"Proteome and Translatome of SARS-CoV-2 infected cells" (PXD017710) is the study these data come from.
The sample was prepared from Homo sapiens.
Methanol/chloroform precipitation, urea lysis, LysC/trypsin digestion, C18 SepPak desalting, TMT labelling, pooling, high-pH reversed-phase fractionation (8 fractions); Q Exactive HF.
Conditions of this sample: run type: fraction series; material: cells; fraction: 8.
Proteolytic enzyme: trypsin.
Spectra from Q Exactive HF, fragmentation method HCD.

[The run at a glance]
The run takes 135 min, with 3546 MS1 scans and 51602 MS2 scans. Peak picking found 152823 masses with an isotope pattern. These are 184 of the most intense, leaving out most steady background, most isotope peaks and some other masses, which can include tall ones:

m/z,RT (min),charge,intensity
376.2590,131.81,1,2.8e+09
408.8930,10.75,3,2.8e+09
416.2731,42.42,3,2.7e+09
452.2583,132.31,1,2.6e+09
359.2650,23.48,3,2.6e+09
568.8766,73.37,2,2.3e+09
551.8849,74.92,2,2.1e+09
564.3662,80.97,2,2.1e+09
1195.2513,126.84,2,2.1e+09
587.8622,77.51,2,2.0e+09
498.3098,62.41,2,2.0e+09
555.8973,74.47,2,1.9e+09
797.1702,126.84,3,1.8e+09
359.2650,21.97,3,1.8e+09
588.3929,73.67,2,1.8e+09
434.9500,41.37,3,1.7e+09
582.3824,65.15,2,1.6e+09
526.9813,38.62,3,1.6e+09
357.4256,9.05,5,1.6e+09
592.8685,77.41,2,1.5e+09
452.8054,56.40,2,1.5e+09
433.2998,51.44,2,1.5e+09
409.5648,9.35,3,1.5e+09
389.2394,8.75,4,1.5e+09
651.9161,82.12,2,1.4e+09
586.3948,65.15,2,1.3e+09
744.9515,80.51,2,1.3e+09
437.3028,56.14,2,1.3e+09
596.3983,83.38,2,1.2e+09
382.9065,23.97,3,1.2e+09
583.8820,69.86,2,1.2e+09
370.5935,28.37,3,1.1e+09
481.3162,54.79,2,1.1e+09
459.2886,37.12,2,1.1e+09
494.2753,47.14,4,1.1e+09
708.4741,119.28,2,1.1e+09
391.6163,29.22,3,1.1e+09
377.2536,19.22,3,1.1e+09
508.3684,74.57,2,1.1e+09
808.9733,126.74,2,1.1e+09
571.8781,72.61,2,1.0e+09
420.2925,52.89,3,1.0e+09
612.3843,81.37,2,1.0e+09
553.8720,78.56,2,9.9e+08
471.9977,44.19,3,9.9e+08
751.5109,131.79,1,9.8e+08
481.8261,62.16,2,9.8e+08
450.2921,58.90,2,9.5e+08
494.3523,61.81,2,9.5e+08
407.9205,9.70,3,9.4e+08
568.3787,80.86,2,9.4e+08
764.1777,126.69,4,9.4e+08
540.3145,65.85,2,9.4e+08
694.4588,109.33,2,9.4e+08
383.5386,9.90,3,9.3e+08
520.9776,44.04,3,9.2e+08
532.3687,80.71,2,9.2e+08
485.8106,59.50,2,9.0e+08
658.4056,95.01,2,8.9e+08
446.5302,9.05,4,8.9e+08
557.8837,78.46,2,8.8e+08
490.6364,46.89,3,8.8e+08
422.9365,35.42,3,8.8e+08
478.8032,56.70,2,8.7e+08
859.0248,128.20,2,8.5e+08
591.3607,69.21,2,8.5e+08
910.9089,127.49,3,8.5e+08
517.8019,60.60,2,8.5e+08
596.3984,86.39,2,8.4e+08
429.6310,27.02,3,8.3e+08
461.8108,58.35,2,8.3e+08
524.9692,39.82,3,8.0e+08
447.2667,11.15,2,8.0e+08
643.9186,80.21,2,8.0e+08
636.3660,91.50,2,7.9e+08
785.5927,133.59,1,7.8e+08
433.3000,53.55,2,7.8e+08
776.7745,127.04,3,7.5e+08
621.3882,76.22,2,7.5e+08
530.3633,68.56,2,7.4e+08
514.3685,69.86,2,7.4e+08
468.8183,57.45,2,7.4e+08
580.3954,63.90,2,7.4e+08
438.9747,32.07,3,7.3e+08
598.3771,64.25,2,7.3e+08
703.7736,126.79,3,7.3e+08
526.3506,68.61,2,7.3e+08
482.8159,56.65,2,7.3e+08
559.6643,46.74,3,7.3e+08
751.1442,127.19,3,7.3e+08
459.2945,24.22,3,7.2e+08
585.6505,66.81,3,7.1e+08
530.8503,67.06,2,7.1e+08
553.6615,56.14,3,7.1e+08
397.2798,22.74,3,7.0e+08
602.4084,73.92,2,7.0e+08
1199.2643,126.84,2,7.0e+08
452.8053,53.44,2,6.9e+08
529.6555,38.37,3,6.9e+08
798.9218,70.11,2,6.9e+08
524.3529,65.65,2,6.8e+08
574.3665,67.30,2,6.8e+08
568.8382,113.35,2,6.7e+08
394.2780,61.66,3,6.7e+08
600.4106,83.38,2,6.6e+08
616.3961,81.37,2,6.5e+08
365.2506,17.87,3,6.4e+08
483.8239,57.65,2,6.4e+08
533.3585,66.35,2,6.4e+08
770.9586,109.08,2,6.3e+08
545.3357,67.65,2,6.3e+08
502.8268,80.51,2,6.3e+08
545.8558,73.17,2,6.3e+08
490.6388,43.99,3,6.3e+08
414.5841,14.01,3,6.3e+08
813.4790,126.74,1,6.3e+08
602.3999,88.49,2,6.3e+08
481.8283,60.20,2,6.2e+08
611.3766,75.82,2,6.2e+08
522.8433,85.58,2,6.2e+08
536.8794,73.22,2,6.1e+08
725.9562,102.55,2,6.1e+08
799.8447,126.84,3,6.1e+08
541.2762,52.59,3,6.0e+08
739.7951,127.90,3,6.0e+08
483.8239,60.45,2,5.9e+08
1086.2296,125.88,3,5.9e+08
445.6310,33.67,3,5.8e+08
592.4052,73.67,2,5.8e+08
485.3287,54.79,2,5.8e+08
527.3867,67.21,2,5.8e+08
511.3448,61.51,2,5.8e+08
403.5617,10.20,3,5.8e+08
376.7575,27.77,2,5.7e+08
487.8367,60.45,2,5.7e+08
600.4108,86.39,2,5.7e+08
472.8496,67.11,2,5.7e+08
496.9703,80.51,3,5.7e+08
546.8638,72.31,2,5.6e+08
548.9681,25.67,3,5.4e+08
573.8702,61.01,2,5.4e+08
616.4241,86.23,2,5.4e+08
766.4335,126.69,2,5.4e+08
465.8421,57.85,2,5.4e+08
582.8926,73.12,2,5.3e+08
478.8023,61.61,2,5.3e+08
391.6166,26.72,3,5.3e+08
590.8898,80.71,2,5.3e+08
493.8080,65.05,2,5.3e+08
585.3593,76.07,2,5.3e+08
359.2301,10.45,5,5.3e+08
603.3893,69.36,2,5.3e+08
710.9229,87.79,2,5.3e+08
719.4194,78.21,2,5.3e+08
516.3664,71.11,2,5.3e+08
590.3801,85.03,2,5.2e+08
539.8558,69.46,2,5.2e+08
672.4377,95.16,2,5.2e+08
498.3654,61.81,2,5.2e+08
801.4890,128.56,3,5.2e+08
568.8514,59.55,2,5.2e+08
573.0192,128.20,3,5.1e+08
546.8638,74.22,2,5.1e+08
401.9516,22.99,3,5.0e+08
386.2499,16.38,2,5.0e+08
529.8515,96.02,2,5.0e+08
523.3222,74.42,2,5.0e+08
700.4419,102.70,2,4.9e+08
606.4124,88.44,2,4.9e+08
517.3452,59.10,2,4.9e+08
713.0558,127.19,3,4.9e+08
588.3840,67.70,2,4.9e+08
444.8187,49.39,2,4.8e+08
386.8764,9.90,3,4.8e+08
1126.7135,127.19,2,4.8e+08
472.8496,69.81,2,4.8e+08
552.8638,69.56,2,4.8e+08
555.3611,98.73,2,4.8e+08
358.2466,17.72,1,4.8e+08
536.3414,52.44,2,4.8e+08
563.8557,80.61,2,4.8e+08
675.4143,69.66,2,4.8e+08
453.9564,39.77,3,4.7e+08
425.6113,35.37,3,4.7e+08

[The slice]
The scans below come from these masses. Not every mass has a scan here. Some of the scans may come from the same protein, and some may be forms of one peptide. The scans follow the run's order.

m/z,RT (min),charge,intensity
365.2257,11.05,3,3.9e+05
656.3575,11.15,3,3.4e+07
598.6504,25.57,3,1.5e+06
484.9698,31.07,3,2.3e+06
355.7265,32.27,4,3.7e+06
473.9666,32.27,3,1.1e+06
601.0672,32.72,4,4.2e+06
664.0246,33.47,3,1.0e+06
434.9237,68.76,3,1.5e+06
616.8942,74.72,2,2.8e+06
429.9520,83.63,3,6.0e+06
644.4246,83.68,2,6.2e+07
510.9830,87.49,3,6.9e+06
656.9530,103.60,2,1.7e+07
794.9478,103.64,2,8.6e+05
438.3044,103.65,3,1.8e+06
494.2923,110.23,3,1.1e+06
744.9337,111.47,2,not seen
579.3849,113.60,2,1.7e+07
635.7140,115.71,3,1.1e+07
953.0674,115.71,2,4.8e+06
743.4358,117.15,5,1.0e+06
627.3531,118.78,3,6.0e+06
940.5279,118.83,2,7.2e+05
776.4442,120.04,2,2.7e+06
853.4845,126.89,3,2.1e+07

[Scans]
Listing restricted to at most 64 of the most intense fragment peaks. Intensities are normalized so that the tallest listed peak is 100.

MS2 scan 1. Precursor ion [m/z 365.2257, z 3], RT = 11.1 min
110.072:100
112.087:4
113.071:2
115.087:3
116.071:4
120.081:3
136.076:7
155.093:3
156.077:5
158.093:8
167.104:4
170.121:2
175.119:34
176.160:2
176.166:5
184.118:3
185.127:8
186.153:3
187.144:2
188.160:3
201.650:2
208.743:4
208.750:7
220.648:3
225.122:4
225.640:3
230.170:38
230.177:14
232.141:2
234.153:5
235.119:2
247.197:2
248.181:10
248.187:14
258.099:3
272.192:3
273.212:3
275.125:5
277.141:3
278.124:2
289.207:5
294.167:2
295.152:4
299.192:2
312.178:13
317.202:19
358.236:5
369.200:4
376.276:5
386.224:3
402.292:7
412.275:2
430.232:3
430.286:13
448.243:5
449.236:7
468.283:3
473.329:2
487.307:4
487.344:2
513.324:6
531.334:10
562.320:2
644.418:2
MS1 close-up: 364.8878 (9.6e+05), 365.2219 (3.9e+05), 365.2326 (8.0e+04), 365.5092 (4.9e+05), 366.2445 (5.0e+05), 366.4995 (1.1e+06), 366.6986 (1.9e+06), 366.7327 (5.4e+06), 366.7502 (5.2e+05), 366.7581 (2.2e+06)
Interpreted peaks: {"175.119": "y1 +R", "312.178": "y2 +H", "449.236": "y3 +H", "225.122": "y3(2+)", "562.320": "y4 +L", "317.202": "b1 +[TMT6plex]-S", "430.286": "b2 +I", "531.334": "b3 +T", "644.418": "b4 +L", "158.093": "y1-NH3", "294.167": "y2-H2O", "295.152": "y2-NH3", "412.275": "b2-H2O", "513.324": "b3-H2O", "289.207": "a1", "402.292": "a2", "275.125": "HH internal", "110.072": "imm(H)", "112.087": "imm(R-NH3)", "230.170": "intact tag"}
What it could be:
1) [TMT6plex]-SITLHHR as its M+1 isotope - 0.45
2) [TMT6plex]-SLTLHHR as its M+1 isotope - 0.45
Mass alone cannot separate the I and L versions.

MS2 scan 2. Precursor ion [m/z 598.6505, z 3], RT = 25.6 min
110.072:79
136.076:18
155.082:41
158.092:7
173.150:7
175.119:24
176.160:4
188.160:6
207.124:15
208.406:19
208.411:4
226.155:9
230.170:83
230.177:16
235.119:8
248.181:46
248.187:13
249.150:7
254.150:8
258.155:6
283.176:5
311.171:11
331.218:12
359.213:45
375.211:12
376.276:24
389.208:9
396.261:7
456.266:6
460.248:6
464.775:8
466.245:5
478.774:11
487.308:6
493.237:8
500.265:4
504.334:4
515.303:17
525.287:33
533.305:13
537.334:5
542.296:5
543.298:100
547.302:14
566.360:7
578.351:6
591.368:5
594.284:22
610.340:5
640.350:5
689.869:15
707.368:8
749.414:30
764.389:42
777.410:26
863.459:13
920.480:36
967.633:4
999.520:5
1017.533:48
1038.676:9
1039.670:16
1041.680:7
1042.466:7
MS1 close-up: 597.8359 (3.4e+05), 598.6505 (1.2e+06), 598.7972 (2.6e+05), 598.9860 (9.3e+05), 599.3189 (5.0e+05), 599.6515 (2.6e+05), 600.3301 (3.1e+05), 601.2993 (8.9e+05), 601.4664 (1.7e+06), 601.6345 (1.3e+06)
Interpreted peaks: {"175.119": "y1 +R", "493.237": "y5", "594.284": "y6 +T", "707.368": "y7 +L", "764.389": "y8 +G", "863.459": "y9 +V", "920.480": "y10 +G", "1017.533": "y11 +P", "359.213": "b1 +[TMT6plex]-E", "456.266": "b2 +P", "543.298": "b3 +S", "640.350": "b4 +P", "777.410": "b5 +H", "389.208": "b5(2+)", "466.245": "b7(2+) +PG", "158.092": "y1-NH3", "999.520": "y11-H2O", "500.265": "y11-H2O(2+)", "525.287": "b3-H2O", "331.218": "a1", "515.303": "a3", "749.414": "a5", "155.082": "PG internal", "207.124": "PH-CO internal", "235.119": "PH internal", "254.150": "PGV internal", "311.171": "PGVG internal", "110.072": "imm(H)", "230.170": "intact tag"}
What it could be:
1) [TMT6plex]-EPSPHPGVGLTSGSSR - 0.99

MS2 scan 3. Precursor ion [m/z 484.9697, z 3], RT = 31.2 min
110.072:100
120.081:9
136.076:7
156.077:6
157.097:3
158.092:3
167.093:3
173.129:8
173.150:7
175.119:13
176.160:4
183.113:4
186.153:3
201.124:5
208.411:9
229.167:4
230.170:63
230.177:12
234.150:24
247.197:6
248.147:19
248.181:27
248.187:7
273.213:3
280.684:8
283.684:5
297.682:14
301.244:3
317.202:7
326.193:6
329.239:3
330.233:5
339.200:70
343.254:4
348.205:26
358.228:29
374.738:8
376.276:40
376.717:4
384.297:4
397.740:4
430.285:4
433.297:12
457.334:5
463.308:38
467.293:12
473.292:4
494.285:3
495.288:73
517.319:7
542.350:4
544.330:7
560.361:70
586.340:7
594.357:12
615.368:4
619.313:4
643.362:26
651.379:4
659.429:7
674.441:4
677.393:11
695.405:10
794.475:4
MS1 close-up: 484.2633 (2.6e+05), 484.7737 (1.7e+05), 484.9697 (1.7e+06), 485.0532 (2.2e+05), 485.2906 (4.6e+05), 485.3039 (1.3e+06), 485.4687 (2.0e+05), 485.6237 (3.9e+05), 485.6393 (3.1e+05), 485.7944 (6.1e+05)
Interpreted peaks: {"376.276": "y1 +K[TMT6plex]", "463.308": "y2 +S", "560.361": "y3 +P", "280.684": "y3(2+)", "659.429": "y4 +V", "358.228": "b1 +[TMT6plex]-Q", "495.288": "b2 +H", "248.147": "b2(2+)", "594.357": "b3 +V", "297.682": "b3(2+)", "695.405": "b4 +T", "348.205": "b4(2+)", "794.475": "b5 +V", "397.740": "b5(2+)", "542.350": "y3-H2O", "677.393": "b4-H2O", "339.200": "b4-H2O(2+)", "330.233": "a1", "467.293": "a2", "173.129": "VT-CO internal", "183.113": "VT-H2O internal", "201.124": "VT internal", "110.072": "imm(H)", "230.170": "intact tag"}
What it could be:
1) [TMT6plex]-QHVTVVPSK[TMT6plex] - 0.99

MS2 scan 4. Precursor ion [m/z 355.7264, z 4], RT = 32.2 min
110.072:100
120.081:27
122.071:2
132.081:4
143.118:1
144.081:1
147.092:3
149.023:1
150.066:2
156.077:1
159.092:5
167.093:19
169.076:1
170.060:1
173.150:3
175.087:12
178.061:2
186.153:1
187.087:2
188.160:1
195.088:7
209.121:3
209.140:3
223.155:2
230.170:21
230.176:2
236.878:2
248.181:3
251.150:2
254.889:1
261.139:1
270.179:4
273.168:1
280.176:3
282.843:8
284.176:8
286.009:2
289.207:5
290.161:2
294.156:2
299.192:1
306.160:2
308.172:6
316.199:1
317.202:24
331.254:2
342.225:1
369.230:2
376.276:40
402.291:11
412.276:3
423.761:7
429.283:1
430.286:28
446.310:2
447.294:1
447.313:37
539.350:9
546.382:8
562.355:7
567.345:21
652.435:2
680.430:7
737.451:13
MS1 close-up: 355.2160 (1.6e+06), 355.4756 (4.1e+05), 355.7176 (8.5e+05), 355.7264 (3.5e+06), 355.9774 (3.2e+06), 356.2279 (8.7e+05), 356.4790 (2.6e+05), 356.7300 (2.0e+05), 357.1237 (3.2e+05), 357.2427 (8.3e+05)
Interpreted peaks: {"376.276": "y1 +K[TMT6plex]", "447.313": "y2 +A", "546.382": "y3 +V", "342.225": "y4(2+) +H", "317.202": "b1 +[TMT6plex]-S", "430.286": "b2 +L", "567.345": "b3 +H", "284.176": "b3(2+)", "680.430": "b4 +L", "737.451": "b5 +G", "369.230": "b5(2+)", "412.276": "b2-H2O", "289.207": "a1", "402.291": "a2", "539.350": "a3", "652.435": "a4", "167.093": "GH-CO internal", "195.088": "GH internal", "223.155": "LH-CO internal", "251.150": "LH internal", "294.156": "GHV internal", "308.172": "HLG internal", "110.072": "imm(H)", "230.170": "intact tag"}
What it could be:
1) [TMT6plex]-SLHLGHVAK[TMT6plex] - 0.99

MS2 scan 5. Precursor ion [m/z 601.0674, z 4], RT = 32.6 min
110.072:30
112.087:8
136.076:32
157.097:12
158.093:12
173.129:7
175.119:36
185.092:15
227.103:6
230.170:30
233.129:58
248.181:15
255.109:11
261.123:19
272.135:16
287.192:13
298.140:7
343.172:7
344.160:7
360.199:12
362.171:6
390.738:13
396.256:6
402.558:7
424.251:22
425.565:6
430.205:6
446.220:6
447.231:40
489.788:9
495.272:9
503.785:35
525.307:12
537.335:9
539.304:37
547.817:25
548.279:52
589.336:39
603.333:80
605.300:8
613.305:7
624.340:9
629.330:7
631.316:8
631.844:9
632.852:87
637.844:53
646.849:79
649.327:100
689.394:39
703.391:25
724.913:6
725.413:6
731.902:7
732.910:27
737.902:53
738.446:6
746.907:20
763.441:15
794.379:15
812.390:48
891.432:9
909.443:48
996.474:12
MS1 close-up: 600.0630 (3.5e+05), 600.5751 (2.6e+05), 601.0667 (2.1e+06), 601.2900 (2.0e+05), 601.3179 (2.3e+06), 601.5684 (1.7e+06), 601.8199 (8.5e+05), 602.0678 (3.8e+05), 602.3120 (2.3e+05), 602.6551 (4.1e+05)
Interpreted peaks: {"175.119": "y1 +R", "360.199": "y3 +AN", "447.231": "y4 +S", "548.279": "y5 +T", "649.327": "y6 +T", "812.390": "y7 +Y", "909.443": "y8 +P", "996.474": "y9 +S", "287.192": "b1 +[TMT6plex]-G", "424.251": "b2 +H", "537.335": "b3 +L", "390.738": "b5(2+) +SR", "503.785": "b7(2+) +PE", "539.304": "b8(2+) +A", "603.333": "b9(2+) +Q", "402.558": "b9(3+)", "646.849": "b10(2+) +S", "703.391": "b11(2+) +L", "746.907": "b12(2+) +S", "158.093": "y1-NH3", "272.135": "y2-NH3", "343.172": "y3-NH3", "430.205": "y4-NH3", "631.316": "y6-H2O", "794.379": "y7-H2O", "891.432": "y8-H2O", "446.220": "y8-H2O(2+)", "763.441": "b5-NH3", "495.272": "b7-NH3(2+)", "637.844": "b10-H2O(2+)", "737.902": "b12-H2O(2+)", "396.256": "a2", "157.097": "SP-CO internal", "185.092": "SP internal", "227.103": "PE internal", "233.129": "PY-CO internal", "261.123": "PY internal", "298.140": "PEA internal", "344.160": "PYT-H2O internal", "362.171": "PYT internal", "110.072": "imm(H)", "112.087": "imm(R-NH3)", "136.076": "imm(Y)", "230.170": "intact tag"}
What it could be:
1) [TMT6plex]-GHLSRPEAQSLSPYTTSANR - 0.99

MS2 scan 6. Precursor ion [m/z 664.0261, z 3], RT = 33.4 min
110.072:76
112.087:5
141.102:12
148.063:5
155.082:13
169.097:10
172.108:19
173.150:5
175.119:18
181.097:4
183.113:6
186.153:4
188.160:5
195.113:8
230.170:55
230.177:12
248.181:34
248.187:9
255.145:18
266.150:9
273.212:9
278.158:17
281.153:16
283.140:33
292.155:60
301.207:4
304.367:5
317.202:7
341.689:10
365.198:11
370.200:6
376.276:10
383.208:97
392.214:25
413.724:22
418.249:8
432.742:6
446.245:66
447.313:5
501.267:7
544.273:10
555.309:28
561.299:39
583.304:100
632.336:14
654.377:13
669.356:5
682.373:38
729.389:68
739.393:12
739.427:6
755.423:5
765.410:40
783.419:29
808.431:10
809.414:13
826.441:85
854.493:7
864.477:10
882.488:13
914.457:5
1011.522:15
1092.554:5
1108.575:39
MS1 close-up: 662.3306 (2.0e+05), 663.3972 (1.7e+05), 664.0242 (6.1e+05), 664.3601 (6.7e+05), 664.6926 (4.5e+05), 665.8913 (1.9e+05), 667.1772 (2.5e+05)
Interpreted peaks: {"175.119": "y1 +R", "561.299": "y5", "281.153": "y5(2+)", "632.336": "y6 +A", "729.389": "y7 +P", "365.198": "y7(2+)", "826.441": "y8 +P", "413.724": "y8(2+)", "1011.522": "y10 +GQ", "1108.575": "y11 +P", "317.202": "b1 +[TMT6plex]-S", "446.245": "b2 +E", "583.304": "b3 +H", "292.155": "b3(2+)", "682.373": "b4 +V", "341.689": "b4(2+)", "783.419": "b5 +T", "392.214": "b5(2+)", "882.488": "b6 +V", "544.273": "y5-NH3", "808.431": "y8-H2O", "809.414": "y8-NH3", "765.410": "b5-H2O", "383.208": "b5-H2O(2+)", "864.477": "b6-H2O", "432.742": "b6-H2O(2+)", "418.249": "a2", "555.309": "a3", "654.377": "a4", "755.423": "a5", "854.493": "a6", "141.102": "PA-CO internal", "155.082": "PG internal", "169.097": "PA internal", "195.113": "PP internal", "266.150": "PPA internal", "283.140": "PGQ internal", "110.072": "imm(H)", "112.087": "imm(R-NH3)", "230.170": "intact tag"}
What it could be:
1) [TMT6plex]-SEHVTVPGQPPAPSTTR - 0.99

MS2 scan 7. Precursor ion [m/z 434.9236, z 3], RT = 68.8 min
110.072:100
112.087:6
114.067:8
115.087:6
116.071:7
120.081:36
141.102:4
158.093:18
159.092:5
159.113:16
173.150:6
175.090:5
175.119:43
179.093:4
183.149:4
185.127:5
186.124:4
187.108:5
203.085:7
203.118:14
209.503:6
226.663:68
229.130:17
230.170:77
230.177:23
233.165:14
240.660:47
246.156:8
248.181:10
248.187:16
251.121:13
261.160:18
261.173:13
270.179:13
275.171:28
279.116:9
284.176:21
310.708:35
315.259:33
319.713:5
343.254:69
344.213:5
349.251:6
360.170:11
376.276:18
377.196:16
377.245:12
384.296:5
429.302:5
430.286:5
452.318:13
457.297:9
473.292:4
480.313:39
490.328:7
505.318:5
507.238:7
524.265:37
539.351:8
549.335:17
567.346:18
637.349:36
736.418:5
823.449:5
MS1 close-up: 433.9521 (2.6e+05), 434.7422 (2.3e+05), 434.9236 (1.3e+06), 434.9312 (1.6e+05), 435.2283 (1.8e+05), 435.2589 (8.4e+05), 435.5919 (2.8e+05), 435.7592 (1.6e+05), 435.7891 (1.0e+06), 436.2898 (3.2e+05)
Interpreted peaks: {"175.119": "y1 +R", "246.156": "y2 +A", "377.196": "y3 +M", "524.265": "y4 +F", "637.349": "y5 +L", "736.418": "y6 +V", "823.449": "y7 +S", "343.254": "b1 +[TMT6plex]-L", "480.313": "b2 +H", "240.660": "b2(2+)", "567.346": "b3 +S", "284.176": "b3(2+)", "158.093": "y1-NH3", "229.130": "y2-NH3", "360.170": "y3-NH3", "507.238": "y4-NH3", "549.335": "b3-H2O", "275.171": "b3-H2O(2+)", "315.259": "a1", "452.318": "a2", "539.351": "a3", "159.113": "SV-CO internal", "175.090": "MA-CO internal", "187.108": "SV internal", "203.085": "MA internal", "233.165": "LF-CO internal", "251.121": "FM-CO internal", "261.160": "LF internal", "279.116": "FM internal", "110.072": "imm(H)", "112.087": "imm(R-NH3)", "120.081": "imm(F)", "230.170": "intact tag"}
What it could be:
1) [TMT6plex]-LHSVLFMAR - 0.99

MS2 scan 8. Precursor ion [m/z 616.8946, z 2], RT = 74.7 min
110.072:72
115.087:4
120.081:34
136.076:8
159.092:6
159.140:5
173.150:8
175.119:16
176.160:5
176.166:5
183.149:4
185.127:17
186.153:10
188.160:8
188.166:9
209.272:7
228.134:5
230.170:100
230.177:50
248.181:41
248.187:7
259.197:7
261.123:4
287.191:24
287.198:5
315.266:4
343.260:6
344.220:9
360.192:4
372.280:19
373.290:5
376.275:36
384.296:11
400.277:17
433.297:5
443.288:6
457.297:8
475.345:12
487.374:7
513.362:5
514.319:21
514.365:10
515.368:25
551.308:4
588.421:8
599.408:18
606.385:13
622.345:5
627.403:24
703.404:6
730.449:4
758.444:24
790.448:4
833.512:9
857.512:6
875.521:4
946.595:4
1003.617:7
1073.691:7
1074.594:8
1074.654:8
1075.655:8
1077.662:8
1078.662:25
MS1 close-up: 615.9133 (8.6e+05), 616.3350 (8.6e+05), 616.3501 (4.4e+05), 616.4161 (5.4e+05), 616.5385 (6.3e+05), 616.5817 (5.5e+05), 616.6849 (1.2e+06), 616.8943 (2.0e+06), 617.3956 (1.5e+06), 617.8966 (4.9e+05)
Interpreted peaks: {"376.275": "y1 +K[TMT6plex]", "475.345": "y2 +V", "606.385": "y3 +M", "833.512": "y6 +GGI", "946.595": "y7 +L", "287.191": "b1 +[TMT6plex]-G", "400.277": "b2 +L", "457.297": "b3 +G", "514.319": "b4 +G", "627.403": "b5 +I", "758.444": "b6 +M", "857.512": "b7 +V", "259.197": "a1", "372.280": "a2", "599.408": "a5", "730.449": "a6", "228.134": "LGG internal", "230.170": "intact tag"}
What it could be:
1) [TMT6plex]-GLGGIMVK[TMT6plex] - 0.99

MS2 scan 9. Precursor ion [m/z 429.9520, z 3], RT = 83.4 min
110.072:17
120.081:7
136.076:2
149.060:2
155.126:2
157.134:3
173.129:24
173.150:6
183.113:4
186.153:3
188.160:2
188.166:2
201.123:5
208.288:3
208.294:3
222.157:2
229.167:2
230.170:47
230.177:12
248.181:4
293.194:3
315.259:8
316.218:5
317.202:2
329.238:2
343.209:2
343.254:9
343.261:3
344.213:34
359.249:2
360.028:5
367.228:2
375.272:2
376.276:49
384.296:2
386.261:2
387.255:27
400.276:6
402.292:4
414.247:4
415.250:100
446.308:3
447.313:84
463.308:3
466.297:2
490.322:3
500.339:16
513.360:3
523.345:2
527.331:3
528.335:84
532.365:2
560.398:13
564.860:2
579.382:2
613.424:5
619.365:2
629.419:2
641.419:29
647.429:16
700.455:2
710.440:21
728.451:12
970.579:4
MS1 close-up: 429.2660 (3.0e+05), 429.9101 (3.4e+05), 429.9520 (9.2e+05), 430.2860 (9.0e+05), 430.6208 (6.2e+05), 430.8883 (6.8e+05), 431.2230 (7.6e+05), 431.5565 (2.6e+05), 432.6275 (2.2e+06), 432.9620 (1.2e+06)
Interpreted peaks: {"376.276": "y1 +K[TMT6plex]", "447.313": "y2 +A", "560.398": "y3 +L", "647.429": "y4 +S", "344.213": "b1 +[TMT6plex]-N", "415.250": "b2 +A", "528.335": "b3 +L", "641.419": "b4 +L", "728.451": "b5 +S", "359.249": "y1-NH3", "629.419": "y4-H2O", "710.440": "b5-H2O", "316.218": "a1", "387.255": "a2", "500.339": "a3", "613.424": "a4", "700.455": "a5", "173.129": "LS-CO internal", "183.113": "LS-H2O internal", "201.123": "LS internal", "230.170": "intact tag"}
What it could be:
1) [TMT6plex]-NALLSLAK[TMT6plex] - 0.99

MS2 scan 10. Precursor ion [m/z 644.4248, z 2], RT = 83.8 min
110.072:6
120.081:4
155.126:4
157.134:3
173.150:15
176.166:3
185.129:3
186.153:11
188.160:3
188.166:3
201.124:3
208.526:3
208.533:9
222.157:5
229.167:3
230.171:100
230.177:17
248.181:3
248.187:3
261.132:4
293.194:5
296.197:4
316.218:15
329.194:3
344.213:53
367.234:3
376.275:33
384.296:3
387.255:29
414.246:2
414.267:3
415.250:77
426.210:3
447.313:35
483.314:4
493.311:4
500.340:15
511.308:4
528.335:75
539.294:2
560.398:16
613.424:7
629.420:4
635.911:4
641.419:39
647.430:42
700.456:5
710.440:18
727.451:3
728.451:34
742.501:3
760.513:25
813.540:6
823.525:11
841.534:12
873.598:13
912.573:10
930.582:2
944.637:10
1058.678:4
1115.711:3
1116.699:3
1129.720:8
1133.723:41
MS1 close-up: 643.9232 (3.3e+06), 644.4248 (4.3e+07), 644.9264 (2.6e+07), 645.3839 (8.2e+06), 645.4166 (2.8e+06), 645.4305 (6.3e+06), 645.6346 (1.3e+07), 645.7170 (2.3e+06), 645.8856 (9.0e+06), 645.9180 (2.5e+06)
The same neutral mass as scan 9, at another charge and at about the same time. The peaks in common include that scan's b2, b3, b4, b5, y1, y2, y3 and y4.
Interpreted peaks: {"376.275": "y1 +K[TMT6plex]", "447.313": "y2 +A", "560.398": "y3 +L", "647.430": "y4 +S", "760.513": "y5 +L", "873.598": "y6 +L", "944.637": "y7 +A", "344.213": "b1 +[TMT6plex]-N", "415.250": "b2 +A", "528.335": "b3 +L", "641.419": "b4 +L", "728.451": "b5 +S", "841.534": "b6 +L", "912.573": "b7 +A", "629.420": "y4-H2O", "742.501": "y5-H2O", "511.308": "b3-NH3", "710.440": "b5-H2O", "823.525": "b6-H2O", "316.218": "a1", "387.255": "a2", "500.340": "a3", "613.424": "a4", "700.456": "a5", "813.540": "a6", "635.911": "parent-NH3(2+)", "157.134": "AL-CO internal", "185.129": "AL internal", "201.124": "LS internal", "230.171": "intact tag"}
What it could be:
1) [TMT6plex]-NALLSLAK[TMT6plex] - 0.99

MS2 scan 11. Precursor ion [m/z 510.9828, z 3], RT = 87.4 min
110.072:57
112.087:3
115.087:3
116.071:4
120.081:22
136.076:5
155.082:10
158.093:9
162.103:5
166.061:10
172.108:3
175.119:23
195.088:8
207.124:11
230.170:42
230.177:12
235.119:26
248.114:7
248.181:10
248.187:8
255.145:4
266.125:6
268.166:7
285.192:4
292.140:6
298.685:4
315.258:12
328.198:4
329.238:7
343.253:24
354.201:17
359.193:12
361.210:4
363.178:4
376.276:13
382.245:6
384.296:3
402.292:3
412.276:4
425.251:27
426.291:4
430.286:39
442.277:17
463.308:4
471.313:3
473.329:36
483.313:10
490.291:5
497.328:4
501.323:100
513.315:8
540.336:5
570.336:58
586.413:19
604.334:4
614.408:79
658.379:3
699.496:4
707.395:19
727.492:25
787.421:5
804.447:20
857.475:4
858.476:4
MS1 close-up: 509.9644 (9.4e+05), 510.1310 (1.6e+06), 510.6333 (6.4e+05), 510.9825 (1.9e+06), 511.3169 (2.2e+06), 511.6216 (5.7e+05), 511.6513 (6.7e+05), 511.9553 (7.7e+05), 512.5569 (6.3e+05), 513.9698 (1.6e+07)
Interpreted peaks: {"175.119": "y1 +R", "442.277": "y4 +PGL", "513.315": "y5 +A", "570.336": "y6 +G", "707.395": "y7 +H", "354.201": "y7(2+)", "804.447": "y8 +P", "343.253": "b1 +[TMT6plex]-L", "430.286": "b2 +S", "501.323": "b3 +A", "614.408": "b4 +L", "727.492": "b5 +L", "158.093": "y1-NH3", "328.198": "y3-NH3", "425.251": "y4-NH3", "787.421": "y8-NH3", "412.276": "b2-H2O", "483.313": "b3-H2O", "315.258": "a1", "402.292": "a2", "473.329": "a3", "586.413": "a4", "699.496": "a5", "155.082": "PG internal", "195.088": "HG internal", "207.124": "PH-CO internal", "235.119": "PH internal", "266.125": "HGA internal", "268.166": "PGL internal", "292.140": "PHG internal", "363.178": "PHGA internal", "110.072": "imm(H)", "112.087": "imm(R-NH3)", "230.170": "intact tag"}
What it could be:
1) [TMT6plex]-LSALLPHGAPGLR - 0.99

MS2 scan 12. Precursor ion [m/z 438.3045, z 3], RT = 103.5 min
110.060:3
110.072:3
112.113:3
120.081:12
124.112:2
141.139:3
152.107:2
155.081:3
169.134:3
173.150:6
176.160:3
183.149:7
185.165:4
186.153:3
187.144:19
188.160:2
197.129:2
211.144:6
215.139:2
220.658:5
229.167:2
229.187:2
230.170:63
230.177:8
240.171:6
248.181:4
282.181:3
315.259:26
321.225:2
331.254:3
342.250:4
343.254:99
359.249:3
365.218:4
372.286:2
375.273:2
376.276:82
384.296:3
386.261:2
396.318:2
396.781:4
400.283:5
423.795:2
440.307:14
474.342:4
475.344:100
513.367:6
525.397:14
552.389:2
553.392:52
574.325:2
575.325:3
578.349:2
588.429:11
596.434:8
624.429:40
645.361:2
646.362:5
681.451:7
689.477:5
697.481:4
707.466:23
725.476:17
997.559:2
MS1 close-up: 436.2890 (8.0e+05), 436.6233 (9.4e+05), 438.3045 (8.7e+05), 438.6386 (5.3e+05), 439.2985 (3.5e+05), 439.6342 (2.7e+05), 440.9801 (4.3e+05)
Interpreted peaks: {"376.276": "y1 +K[TMT6plex]", "475.344": "y2 +V", "588.429": "y3 +I", "689.477": "y4 +T", "343.254": "b1 +[TMT6plex]-L", "440.307": "b2 +P", "553.392": "b3 +L", "624.429": "b4 +A", "725.476": "b5 +T", "359.249": "y1-NH3", "707.466": "b5-H2O", "315.259": "a1", "525.397": "a3", "596.434": "a4", "697.481": "a5", "183.149": "PL-CO internal", "187.144": "TI-CO internal", "197.129": "TI-H2O internal", "211.144": "PL internal", "215.139": "TI internal", "282.181": "PLA internal", "230.170": "intact tag"}
What it could be:
1) [TMT6plex]-LPLATIVK[TMT6plex] - 0.99

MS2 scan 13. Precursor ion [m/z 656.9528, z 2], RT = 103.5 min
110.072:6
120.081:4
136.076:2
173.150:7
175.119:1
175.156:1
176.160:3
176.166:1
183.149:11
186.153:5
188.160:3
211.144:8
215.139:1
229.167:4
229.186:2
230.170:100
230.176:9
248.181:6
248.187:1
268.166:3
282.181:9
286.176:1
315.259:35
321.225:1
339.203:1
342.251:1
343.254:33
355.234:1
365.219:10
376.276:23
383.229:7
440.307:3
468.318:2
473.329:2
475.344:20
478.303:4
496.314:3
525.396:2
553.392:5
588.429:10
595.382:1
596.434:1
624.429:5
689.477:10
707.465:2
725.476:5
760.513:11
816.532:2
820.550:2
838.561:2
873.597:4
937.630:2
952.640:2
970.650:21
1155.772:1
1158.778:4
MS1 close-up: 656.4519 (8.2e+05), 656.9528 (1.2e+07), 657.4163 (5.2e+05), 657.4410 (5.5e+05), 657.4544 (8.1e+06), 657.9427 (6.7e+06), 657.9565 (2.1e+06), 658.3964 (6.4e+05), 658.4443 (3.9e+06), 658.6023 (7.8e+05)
Same neutral mass as scan 12, in a different charge state and at about the same time. Recurring here: that scan's b2, b3, b4, b5, y1, y2, y3 and y4.
Interpreted peaks: {"376.276": "y1 +K[TMT6plex]", "475.344": "y2 +V", "588.429": "y3 +I", "689.477": "y4 +T", "760.513": "y5 +A", "873.597": "y6 +L", "970.650": "y7 +P", "343.254": "b1 +[TMT6plex]-L", "440.307": "b2 +P", "553.392": "b3 +L", "624.429": "b4 +A", "725.476": "b5 +T", "838.561": "b6 +I", "937.630": "b7 +V", "952.640": "y7-H2O", "707.465": "b5-H2O", "820.550": "b6-H2O", "315.259": "a1", "525.396": "a3", "596.434": "a4", "183.149": "PL-CO internal", "211.144": "PL internal", "215.139": "TI internal", "268.166": "LAT-H2O internal", "282.181": "PLA internal", "286.176": "LAT internal", "383.229": "PLAT internal", "496.314": "PLATI internal", "595.382": "PLATIV internal", "230.170": "intact tag"}
What it could be:
1) [TMT6plex]-LPLATIVK[TMT6plex] - 0.99

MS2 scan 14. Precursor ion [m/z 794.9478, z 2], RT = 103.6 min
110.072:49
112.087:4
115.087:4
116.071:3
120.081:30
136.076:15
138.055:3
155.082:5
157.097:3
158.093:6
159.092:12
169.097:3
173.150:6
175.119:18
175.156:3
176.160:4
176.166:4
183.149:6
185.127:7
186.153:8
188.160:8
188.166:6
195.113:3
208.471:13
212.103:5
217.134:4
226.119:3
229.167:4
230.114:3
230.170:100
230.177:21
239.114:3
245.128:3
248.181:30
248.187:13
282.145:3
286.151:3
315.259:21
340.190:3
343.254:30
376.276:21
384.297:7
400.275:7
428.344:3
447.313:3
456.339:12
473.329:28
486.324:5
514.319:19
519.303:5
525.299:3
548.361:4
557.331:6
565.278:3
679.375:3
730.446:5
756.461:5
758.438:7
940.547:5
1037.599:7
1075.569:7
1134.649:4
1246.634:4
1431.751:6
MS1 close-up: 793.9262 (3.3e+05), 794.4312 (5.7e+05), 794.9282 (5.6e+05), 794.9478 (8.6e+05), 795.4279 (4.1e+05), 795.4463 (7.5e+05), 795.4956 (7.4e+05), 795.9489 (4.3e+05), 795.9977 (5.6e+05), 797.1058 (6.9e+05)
Interpreted peaks: {"175.119": "y1 +R", "1075.569": "y8", "1246.634": "y10 +GN", "343.254": "b1 +[TMT6plex]-L", "400.275": "b2 +G", "514.319": "b3 +N", "758.438": "b5 +PF", "158.093": "y1-NH3", "286.151": "y2-NH3", "315.259": "a1", "486.324": "a3", "730.446": "a5", "112.087": "imm(R-NH3)", "120.081": "imm(F)", "159.092": "imm(W)", "230.170": "intact tag"}
What it could be:
1) [TMT6plex]-LGNPFLTQWQR - 0.95

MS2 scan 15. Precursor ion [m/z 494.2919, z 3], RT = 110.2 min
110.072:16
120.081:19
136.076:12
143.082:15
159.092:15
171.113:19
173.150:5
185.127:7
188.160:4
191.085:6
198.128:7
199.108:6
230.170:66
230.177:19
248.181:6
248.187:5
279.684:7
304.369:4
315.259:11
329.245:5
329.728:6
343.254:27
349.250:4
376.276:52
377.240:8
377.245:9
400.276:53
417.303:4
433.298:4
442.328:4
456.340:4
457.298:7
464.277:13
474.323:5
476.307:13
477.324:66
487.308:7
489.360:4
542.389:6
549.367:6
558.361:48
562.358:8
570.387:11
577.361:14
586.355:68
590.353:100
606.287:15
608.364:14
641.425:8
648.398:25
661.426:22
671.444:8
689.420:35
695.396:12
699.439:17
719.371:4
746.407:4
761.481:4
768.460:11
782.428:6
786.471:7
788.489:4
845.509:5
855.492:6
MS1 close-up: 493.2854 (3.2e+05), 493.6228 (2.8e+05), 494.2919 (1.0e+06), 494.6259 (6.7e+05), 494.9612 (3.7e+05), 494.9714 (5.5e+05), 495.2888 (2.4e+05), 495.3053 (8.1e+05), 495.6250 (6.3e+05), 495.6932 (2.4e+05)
Interpreted peaks: {"376.276": "y1 +K[TMT6plex]", "477.324": "y2 +T", "608.364": "y3 +M", "695.396": "y4 +S", "782.428": "y5 +S", "343.254": "b1 +[TMT6plex]-L", "400.276": "b2 +G", "586.355": "b3 +W", "699.439": "b4 +L", "786.471": "b5 +S", "590.353": "y3-H2O", "768.460": "b5-H2O", "855.492": "b6-H2O", "315.259": "a1", "558.361": "a3", "671.444": "a4", "159.092": "imm(W)", "230.170": "intact tag"}
What it could be:
1) [TMT6plex]-LGWLSSMTK[TMT6plex] - 0.99

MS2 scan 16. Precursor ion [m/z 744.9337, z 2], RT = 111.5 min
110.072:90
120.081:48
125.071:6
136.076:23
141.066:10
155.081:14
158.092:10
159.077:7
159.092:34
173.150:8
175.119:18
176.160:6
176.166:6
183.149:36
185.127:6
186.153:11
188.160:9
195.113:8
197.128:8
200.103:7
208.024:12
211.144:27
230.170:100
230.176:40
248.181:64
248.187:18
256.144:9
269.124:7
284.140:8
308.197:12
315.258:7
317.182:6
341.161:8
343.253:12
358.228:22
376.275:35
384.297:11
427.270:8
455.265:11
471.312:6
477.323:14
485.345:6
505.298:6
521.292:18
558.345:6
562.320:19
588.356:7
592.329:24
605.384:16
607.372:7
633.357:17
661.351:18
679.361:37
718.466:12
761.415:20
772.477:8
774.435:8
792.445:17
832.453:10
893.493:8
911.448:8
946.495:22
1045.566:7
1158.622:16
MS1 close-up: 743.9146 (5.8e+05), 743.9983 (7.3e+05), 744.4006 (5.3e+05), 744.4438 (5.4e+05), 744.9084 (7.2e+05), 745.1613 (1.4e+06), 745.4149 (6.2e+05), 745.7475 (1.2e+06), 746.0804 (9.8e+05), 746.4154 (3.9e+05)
Interpreted peaks: -
What it could be: unknown

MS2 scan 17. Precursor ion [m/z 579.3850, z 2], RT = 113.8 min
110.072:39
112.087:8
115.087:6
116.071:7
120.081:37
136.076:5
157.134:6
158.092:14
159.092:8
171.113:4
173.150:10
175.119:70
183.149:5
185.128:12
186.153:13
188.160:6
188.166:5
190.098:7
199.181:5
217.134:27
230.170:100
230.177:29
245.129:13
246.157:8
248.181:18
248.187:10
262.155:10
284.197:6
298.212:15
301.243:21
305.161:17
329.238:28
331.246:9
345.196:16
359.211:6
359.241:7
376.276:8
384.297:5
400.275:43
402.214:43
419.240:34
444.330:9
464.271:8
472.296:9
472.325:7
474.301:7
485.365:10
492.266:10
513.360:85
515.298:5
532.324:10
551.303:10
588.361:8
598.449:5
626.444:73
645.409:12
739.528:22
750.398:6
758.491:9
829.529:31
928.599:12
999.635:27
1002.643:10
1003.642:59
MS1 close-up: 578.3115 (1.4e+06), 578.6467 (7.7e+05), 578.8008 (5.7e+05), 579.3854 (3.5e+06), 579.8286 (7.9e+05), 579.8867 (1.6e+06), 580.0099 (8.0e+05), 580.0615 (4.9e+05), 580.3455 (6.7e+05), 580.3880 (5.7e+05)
Interpreted peaks: {"175.119": "y1 +R", "419.240": "y3 +PF", "532.324": "y4 +I", "645.409": "y5 +I", "758.491": "y6 +I", "829.529": "y7 +A", "329.238": "b1 +[TMT6plex]-V", "400.275": "b2 +A", "513.360": "b3 +I", "626.444": "b4 +I", "739.528": "b5 +I", "158.092": "y1-NH3", "305.161": "y2-NH3", "402.214": "y3-NH3", "515.298": "y4-NH3", "301.243": "a1", "485.365": "a3", "598.449": "a4", "157.134": "AI-CO internal", "185.128": "AI internal", "217.134": "PF-CO internal", "245.129": "PF internal", "298.212": "AII internal", "112.087": "imm(R-NH3)", "120.081": "imm(F)", "230.170": "intact tag"}
What it could be:
1) [TMT6plex]-VAIIIPFR - 0.80
2) [TMT6plex]-VAILIPFR - 0.20
Mass alone cannot separate the I and L versions.

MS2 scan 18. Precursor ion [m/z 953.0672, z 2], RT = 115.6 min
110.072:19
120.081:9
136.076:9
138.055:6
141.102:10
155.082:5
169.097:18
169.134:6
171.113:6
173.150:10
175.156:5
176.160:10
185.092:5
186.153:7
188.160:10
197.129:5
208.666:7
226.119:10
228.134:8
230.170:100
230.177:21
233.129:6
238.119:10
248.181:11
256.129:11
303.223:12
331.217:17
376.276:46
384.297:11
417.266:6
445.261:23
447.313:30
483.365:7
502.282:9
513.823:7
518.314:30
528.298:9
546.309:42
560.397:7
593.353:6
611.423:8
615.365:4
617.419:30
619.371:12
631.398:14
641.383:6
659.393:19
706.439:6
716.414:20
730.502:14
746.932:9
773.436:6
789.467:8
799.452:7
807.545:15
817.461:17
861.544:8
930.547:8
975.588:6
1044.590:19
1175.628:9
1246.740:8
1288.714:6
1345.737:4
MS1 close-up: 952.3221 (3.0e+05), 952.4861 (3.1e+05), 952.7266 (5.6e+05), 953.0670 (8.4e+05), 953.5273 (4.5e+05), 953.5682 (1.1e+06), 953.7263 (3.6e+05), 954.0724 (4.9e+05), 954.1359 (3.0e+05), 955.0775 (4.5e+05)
Interpreted peaks: {"376.276": "y1 +K[TMT6plex]", "447.313": "y2 +A", "560.397": "y3 +L", "617.419": "y4 +G", "730.502": "y5 +L", "861.544": "y6 +M", "975.588": "y7 +N", "1246.740": "y10 +GTL", "331.217": "b1 +[TMT6plex]-T", "445.261": "b2 +N", "546.309": "b3 +T", "659.393": "b4 +I", "716.414": "b5 +G", "817.461": "b6 +T", "930.547": "b7 +L", "1044.590": "b8 +N", "1175.628": "b9 +M", "1288.714": "b10 +L", "1345.737": "b11 +G", "615.365": "y10-NH3(2+)", "528.298": "b3-H2O", "641.383": "b4-H2O", "799.452": "b6-H2O", "303.223": "a1", "417.266": "a2", "518.314": "a3", "631.398": "a4", "789.467": "a6", "171.113": "IG internal", "228.134": "LN internal", "230.170": "intact tag"}
What it could be:
1) [TMT6plex]-TNTIGTLNMLGLAK[TMT6plex] - 0.99

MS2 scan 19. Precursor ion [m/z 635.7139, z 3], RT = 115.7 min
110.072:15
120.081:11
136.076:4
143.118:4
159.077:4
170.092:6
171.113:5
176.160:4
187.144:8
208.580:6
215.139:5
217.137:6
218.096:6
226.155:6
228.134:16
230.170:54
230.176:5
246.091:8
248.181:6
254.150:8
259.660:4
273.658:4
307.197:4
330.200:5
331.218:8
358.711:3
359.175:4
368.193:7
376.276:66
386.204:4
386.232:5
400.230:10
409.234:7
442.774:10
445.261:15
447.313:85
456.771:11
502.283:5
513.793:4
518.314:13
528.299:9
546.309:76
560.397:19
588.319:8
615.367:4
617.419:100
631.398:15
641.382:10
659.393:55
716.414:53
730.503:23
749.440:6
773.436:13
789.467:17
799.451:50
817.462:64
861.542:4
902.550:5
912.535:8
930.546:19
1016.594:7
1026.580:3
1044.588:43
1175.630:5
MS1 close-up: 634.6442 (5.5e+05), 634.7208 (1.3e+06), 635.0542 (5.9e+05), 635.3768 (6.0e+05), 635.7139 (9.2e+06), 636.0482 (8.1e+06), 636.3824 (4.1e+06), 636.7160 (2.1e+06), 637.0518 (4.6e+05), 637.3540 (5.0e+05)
Same neutral mass as scan 18, in a different charge state and at about the same time. The peaks in common include scan 18's b8, b9, y1, y2, y3, y4, y5 and y6.
Interpreted peaks: {"376.276": "y1 +K[TMT6plex]", "447.313": "y2 +A", "560.397": "y3 +L", "617.419": "y4 +G", "730.503": "y5 +L", "861.542": "y6 +M", "331.218": "b1 +[TMT6plex]-T", "445.261": "b2 +N", "546.309": "b3 +T", "659.393": "b4 +I", "716.414": "b5 +G", "817.462": "b6 +T", "930.546": "b7 +L", "1044.588": "b8 +N", "1175.630": "b9 +M", "528.299": "b3-H2O", "641.382": "b4-H2O", "799.451": "b6-H2O", "912.535": "b7-H2O", "1026.580": "b8-H2O", "518.314": "a3", "631.398": "a4", "789.467": "a6", "902.550": "a7", "1016.594": "a8", "143.118": "IG-CO internal", "159.077": "GT internal", "171.113": "IG internal", "187.144": "TI-CO internal", "215.139": "TI internal", "218.096": "NM-CO internal", "228.134": "LN internal", "246.091": "NM internal", "359.175": "LNM internal", "386.204": "NTIG internal", "230.170": "intact tag"}
What it could be:
1) [TMT6plex]-TNTIGTLNMLGLAK[TMT6plex] - 0.99

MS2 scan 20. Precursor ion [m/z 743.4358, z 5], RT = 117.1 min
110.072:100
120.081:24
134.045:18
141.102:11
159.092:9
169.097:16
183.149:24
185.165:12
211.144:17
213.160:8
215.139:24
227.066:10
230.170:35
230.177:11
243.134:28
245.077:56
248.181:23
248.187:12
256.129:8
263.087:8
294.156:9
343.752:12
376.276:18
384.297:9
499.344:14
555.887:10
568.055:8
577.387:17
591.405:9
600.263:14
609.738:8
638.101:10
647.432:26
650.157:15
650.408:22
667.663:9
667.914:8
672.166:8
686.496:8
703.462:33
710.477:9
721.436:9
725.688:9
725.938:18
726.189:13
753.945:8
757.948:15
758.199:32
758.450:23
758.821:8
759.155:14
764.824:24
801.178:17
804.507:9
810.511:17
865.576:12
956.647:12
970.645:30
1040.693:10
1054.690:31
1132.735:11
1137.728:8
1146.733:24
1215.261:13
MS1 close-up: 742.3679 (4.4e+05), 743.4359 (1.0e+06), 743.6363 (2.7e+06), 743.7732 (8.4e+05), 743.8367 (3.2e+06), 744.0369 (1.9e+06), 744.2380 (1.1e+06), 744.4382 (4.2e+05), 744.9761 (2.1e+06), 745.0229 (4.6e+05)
Interpreted peaks: {"134.045": "y1 +D", "263.087": "y2 +E", "686.496": "b2 +[TMT6plex]-VK[TMT6plex]", "343.752": "b2(2+)", "499.344": "b5(2+) +PTL", "555.887": "b6(2+) +I", "591.405": "b7(2+) +A", "865.576": "b12(2+)", "577.387": "b12(3+)", "609.738": "b13(3+) +P", "970.645": "b14(2+) +L", "647.432": "b14(3+)", "1054.690": "b16(2+) +PA", "703.462": "b16(3+)", "1146.733": "b18(2+) +PS", "764.824": "b18(3+)", "1215.261": "b19(2+) +H", "810.511": "b19(3+)", "245.077": "y2-H2O", "710.477": "b9-NH3(2+)", "1137.728": "b18-H2O(2+)", "141.102": "PA-CO internal", "169.097": "PA internal", "183.149": "PL-CO internal", "185.165": "IV-CO internal", "211.144": "PL internal", "213.160": "IV internal", "215.139": "TL internal", "243.134": "LE internal", "256.129": "APS internal", "600.263": "PASTNE internal", "110.072": "imm(H)", "230.170": "intact tag"}
What it could be:
1) [TMT6plex]-VK[TMT6plex]PTLIAVRPPVPLPAPSHPASTNEPIVLED - 0.90

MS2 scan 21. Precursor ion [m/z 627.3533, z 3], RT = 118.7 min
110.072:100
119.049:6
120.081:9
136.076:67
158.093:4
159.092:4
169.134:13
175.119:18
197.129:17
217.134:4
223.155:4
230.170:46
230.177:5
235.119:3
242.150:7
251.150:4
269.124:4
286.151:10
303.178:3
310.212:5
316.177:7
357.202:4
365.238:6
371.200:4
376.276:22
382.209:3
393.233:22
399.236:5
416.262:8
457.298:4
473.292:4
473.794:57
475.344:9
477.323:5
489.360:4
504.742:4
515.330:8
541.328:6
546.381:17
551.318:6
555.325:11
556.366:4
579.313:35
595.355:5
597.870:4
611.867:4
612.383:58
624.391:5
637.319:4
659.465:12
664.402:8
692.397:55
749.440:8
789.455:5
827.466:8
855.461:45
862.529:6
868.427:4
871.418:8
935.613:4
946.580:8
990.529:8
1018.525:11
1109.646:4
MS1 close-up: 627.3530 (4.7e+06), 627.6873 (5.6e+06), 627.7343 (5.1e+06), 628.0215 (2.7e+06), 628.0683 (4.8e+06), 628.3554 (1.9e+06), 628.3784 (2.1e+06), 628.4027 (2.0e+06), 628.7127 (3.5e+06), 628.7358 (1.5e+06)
Interpreted peaks: {"175.119": "y1 +R", "303.178": "y2 +Q", "416.262": "y3 +L", "515.330": "y4 +V", "612.383": "y5 +P", "749.440": "y6 +H", "862.529": "y7 +L", "393.233": "b1 +[TMT6plex]-Y", "579.313": "b2 +W", "692.397": "b3 +L", "855.461": "b4 +Y", "1018.525": "b5 +Y", "158.093": "y1-NH3", "286.151": "y2-NH3", "399.236": "y3-NH3", "595.355": "y5-NH3", "365.238": "a1", "551.318": "a2", "664.402": "a3", "827.466": "a4", "990.529": "a5", "169.134": "PV-CO internal", "197.129": "PV internal", "223.155": "LH-CO internal", "235.119": "HP internal", "242.150": "LQ internal", "251.150": "LH internal", "310.212": "PVL internal", "110.072": "imm(H)", "136.076": "imm(Y)", "159.092": "imm(W)", "230.170": "intact tag"}
What it could be:
1) [TMT6plex]-YWLYYLHPVLQR - 0.99
Apparently also in the isolation window: [TMT6plex]-MK[TMT6plex]LDYILGLK[TMT6plex]/3 at m/z 627.74, with y1 376.276, y2 489.360, y3 546.381, y4 659.465, y6 935.613, b4 946.580, b5 1109.646

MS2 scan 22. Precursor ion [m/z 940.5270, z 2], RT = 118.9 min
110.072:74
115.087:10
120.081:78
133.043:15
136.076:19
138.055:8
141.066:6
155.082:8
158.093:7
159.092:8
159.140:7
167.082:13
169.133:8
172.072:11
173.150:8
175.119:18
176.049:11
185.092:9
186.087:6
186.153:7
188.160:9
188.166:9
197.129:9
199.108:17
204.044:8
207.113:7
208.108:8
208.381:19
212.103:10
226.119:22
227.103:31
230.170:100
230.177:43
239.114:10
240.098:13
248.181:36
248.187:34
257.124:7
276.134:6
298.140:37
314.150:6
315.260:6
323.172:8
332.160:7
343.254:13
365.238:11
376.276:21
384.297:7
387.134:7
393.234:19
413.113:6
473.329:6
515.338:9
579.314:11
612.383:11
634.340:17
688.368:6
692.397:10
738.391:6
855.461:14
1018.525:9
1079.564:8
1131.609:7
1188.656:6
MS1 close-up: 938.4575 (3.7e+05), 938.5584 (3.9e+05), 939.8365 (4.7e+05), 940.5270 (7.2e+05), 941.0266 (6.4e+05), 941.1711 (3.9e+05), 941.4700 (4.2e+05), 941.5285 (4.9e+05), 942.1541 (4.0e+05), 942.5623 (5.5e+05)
Same neutral mass as scan 21, at another charge and at about the same time. Shared peaks include scan 21's b1, b2, b3, b4, b5, y1 and y5.
Interpreted peaks: {"175.119": "y1 +R", "612.383": "y5", "1188.656": "y9", "393.234": "b1 +[TMT6plex]-Y", "579.314": "b2 +W", "692.397": "b3 +L", "855.461": "b4 +Y", "1018.525": "b5 +Y", "1131.609": "b6 +L", "158.093": "y1-NH3", "365.238": "a1", "110.072": "imm(H)", "136.076": "imm(Y)", "159.092": "imm(W)", "230.170": "intact tag"}
What it could be:
1) [TMT6plex]-YWLYYLHPVLQR - 0.99

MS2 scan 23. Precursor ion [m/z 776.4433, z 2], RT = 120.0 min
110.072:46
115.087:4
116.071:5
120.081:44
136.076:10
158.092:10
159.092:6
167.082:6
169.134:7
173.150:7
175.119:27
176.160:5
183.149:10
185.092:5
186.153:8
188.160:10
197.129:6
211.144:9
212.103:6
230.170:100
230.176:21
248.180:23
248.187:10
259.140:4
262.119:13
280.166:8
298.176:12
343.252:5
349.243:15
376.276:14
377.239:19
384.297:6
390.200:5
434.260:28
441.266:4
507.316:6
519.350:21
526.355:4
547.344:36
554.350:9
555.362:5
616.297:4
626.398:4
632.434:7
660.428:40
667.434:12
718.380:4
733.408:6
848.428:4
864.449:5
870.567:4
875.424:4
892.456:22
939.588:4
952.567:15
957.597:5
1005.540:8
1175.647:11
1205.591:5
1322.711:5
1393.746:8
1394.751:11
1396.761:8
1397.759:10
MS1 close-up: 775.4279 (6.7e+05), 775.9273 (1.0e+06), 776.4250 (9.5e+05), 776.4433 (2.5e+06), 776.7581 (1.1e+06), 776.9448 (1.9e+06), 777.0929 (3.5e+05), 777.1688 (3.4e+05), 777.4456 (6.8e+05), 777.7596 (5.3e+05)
Interpreted peaks: {"175.119": "y1 +R", "892.456": "y8", "1005.540": "y9 +L", "1175.647": "y11 +GL", "377.239": "b1 +[TMT6plex]-F", "434.260": "b2 +G", "547.344": "b3 +L", "660.428": "b4 +L", "870.567": "b6 +PL", "957.597": "b7 +S", "158.092": "y1-NH3", "259.140": "y2-NH3", "875.424": "y8-NH3", "939.588": "b7-H2O", "349.243": "a1", "519.350": "a3", "632.434": "a4", "280.166": "PLS-H2O internal", "298.176": "PLS internal", "120.081": "imm(F)", "230.170": "intact tag"}
What it could be:
1) [TMT6plex]-FGLLPLSMTSTR - 0.99

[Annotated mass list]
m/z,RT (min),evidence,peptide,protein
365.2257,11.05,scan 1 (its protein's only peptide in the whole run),[TMT6plex]-SITLHHR as its M+1 isotope (I or L uncertain),HELZ2 (or a close relative) (rests on one peptide)
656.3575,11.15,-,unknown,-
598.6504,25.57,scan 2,[TMT6plex]-EPSPHPGVGLTSGSSR,CRYBG2
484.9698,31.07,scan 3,[TMT6plex]-QHVTVVPSK[TMT6plex],DDX31
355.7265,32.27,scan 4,[TMT6plex]-SLHLGHVAK[TMT6plex],DDX31
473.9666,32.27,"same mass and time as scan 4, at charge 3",[TMT6plex]-SLHLGHVAK[TMT6plex],DDX31
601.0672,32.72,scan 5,[TMT6plex]-GHLSRPEAQSLSPYTTSANR,MTA2
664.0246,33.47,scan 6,[TMT6plex]-SEHVTVPGQPPAPSTTR,CRYBG2
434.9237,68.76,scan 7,[TMT6plex]-LHSVLFMAR,COG1
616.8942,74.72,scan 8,[TMT6plex]-GLGGIMVK[TMT6plex],MTA2
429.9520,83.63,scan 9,[TMT6plex]-NALLSLAK[TMT6plex],ANXA1
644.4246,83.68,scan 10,[TMT6plex]-NALLSLAK[TMT6plex],ANXA1
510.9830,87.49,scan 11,[TMT6plex]-LSALLPHGAPGLR,CRYBG2
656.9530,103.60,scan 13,[TMT6plex]-LPLATIVK[TMT6plex],MTA2
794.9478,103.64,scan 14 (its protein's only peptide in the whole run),[TMT6plex]-LGNPFLTQWQR,GRK3 (rests on one peptide)
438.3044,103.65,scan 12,[TMT6plex]-LPLATIVK[TMT6plex],MTA2
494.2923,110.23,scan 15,[TMT6plex]-LGWLSSMTK[TMT6plex],COG1
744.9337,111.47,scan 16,unknown,-
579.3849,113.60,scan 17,[TMT6plex]-VAIIIPFR (I or L uncertain),B4GALT1 (or a close relative)
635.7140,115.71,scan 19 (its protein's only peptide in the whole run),[TMT6plex]-TNTIGTLNMLGLAK[TMT6plex],UXS1 (rests on one peptide)
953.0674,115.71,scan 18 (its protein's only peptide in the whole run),[TMT6plex]-TNTIGTLNMLGLAK[TMT6plex],UXS1 (rests on one peptide)
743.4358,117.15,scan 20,[TMT6plex]-VK[TMT6plex]PTLIAVRPPVPLPAPSHPASTNEPIVLED,MTA2
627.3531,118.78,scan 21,[TMT6plex]-YWLYYLHPVLQR,B4GALT1
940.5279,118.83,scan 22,[TMT6plex]-YWLYYLHPVLQR,B4GALT1
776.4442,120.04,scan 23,[TMT6plex]-FGLLPLSMTSTR,COG1
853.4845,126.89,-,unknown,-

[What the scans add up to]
- Scans 2, 6 and 11: 3 peptides of Beta/gamma crystallin domain-containing protein 2 (CRYBG2, Q8N1P7). These scans cover residues 152-167, 410-426 and 930-942 of its 1661 residues.
- Scans 3 and 4: 2 peptides of ATP-dependent DNA helicase DDX31 (DDX31, Q9H8H2). These scans cover residues 483-491 and 737-745 of its 851 residues.
- Scans 5, 8, 12, 13 and 20: 4 peptides of Metastasis-associated protein MTA2 (MTA2, O94776). These scans cover residues 424-443, 515-522, 552-559 and 638-668 of its 668 residues.
- Scans 7, 15 and 23: 3 peptides of Conserved oligomeric Golgi complex subunit 1 (COG1, Q8WTW3). These scans cover residues 608-616, 911-922 and 972-980 of its 980 residues.
- Scans 17, 21 and 22: 2 peptides of Beta-1,4-galactosyltransferase 1 (B4GALT1, P15291). These scans cover residues 178-185 and 193-204 of its 398 residues. 1 of the peptides could also come from a close relative.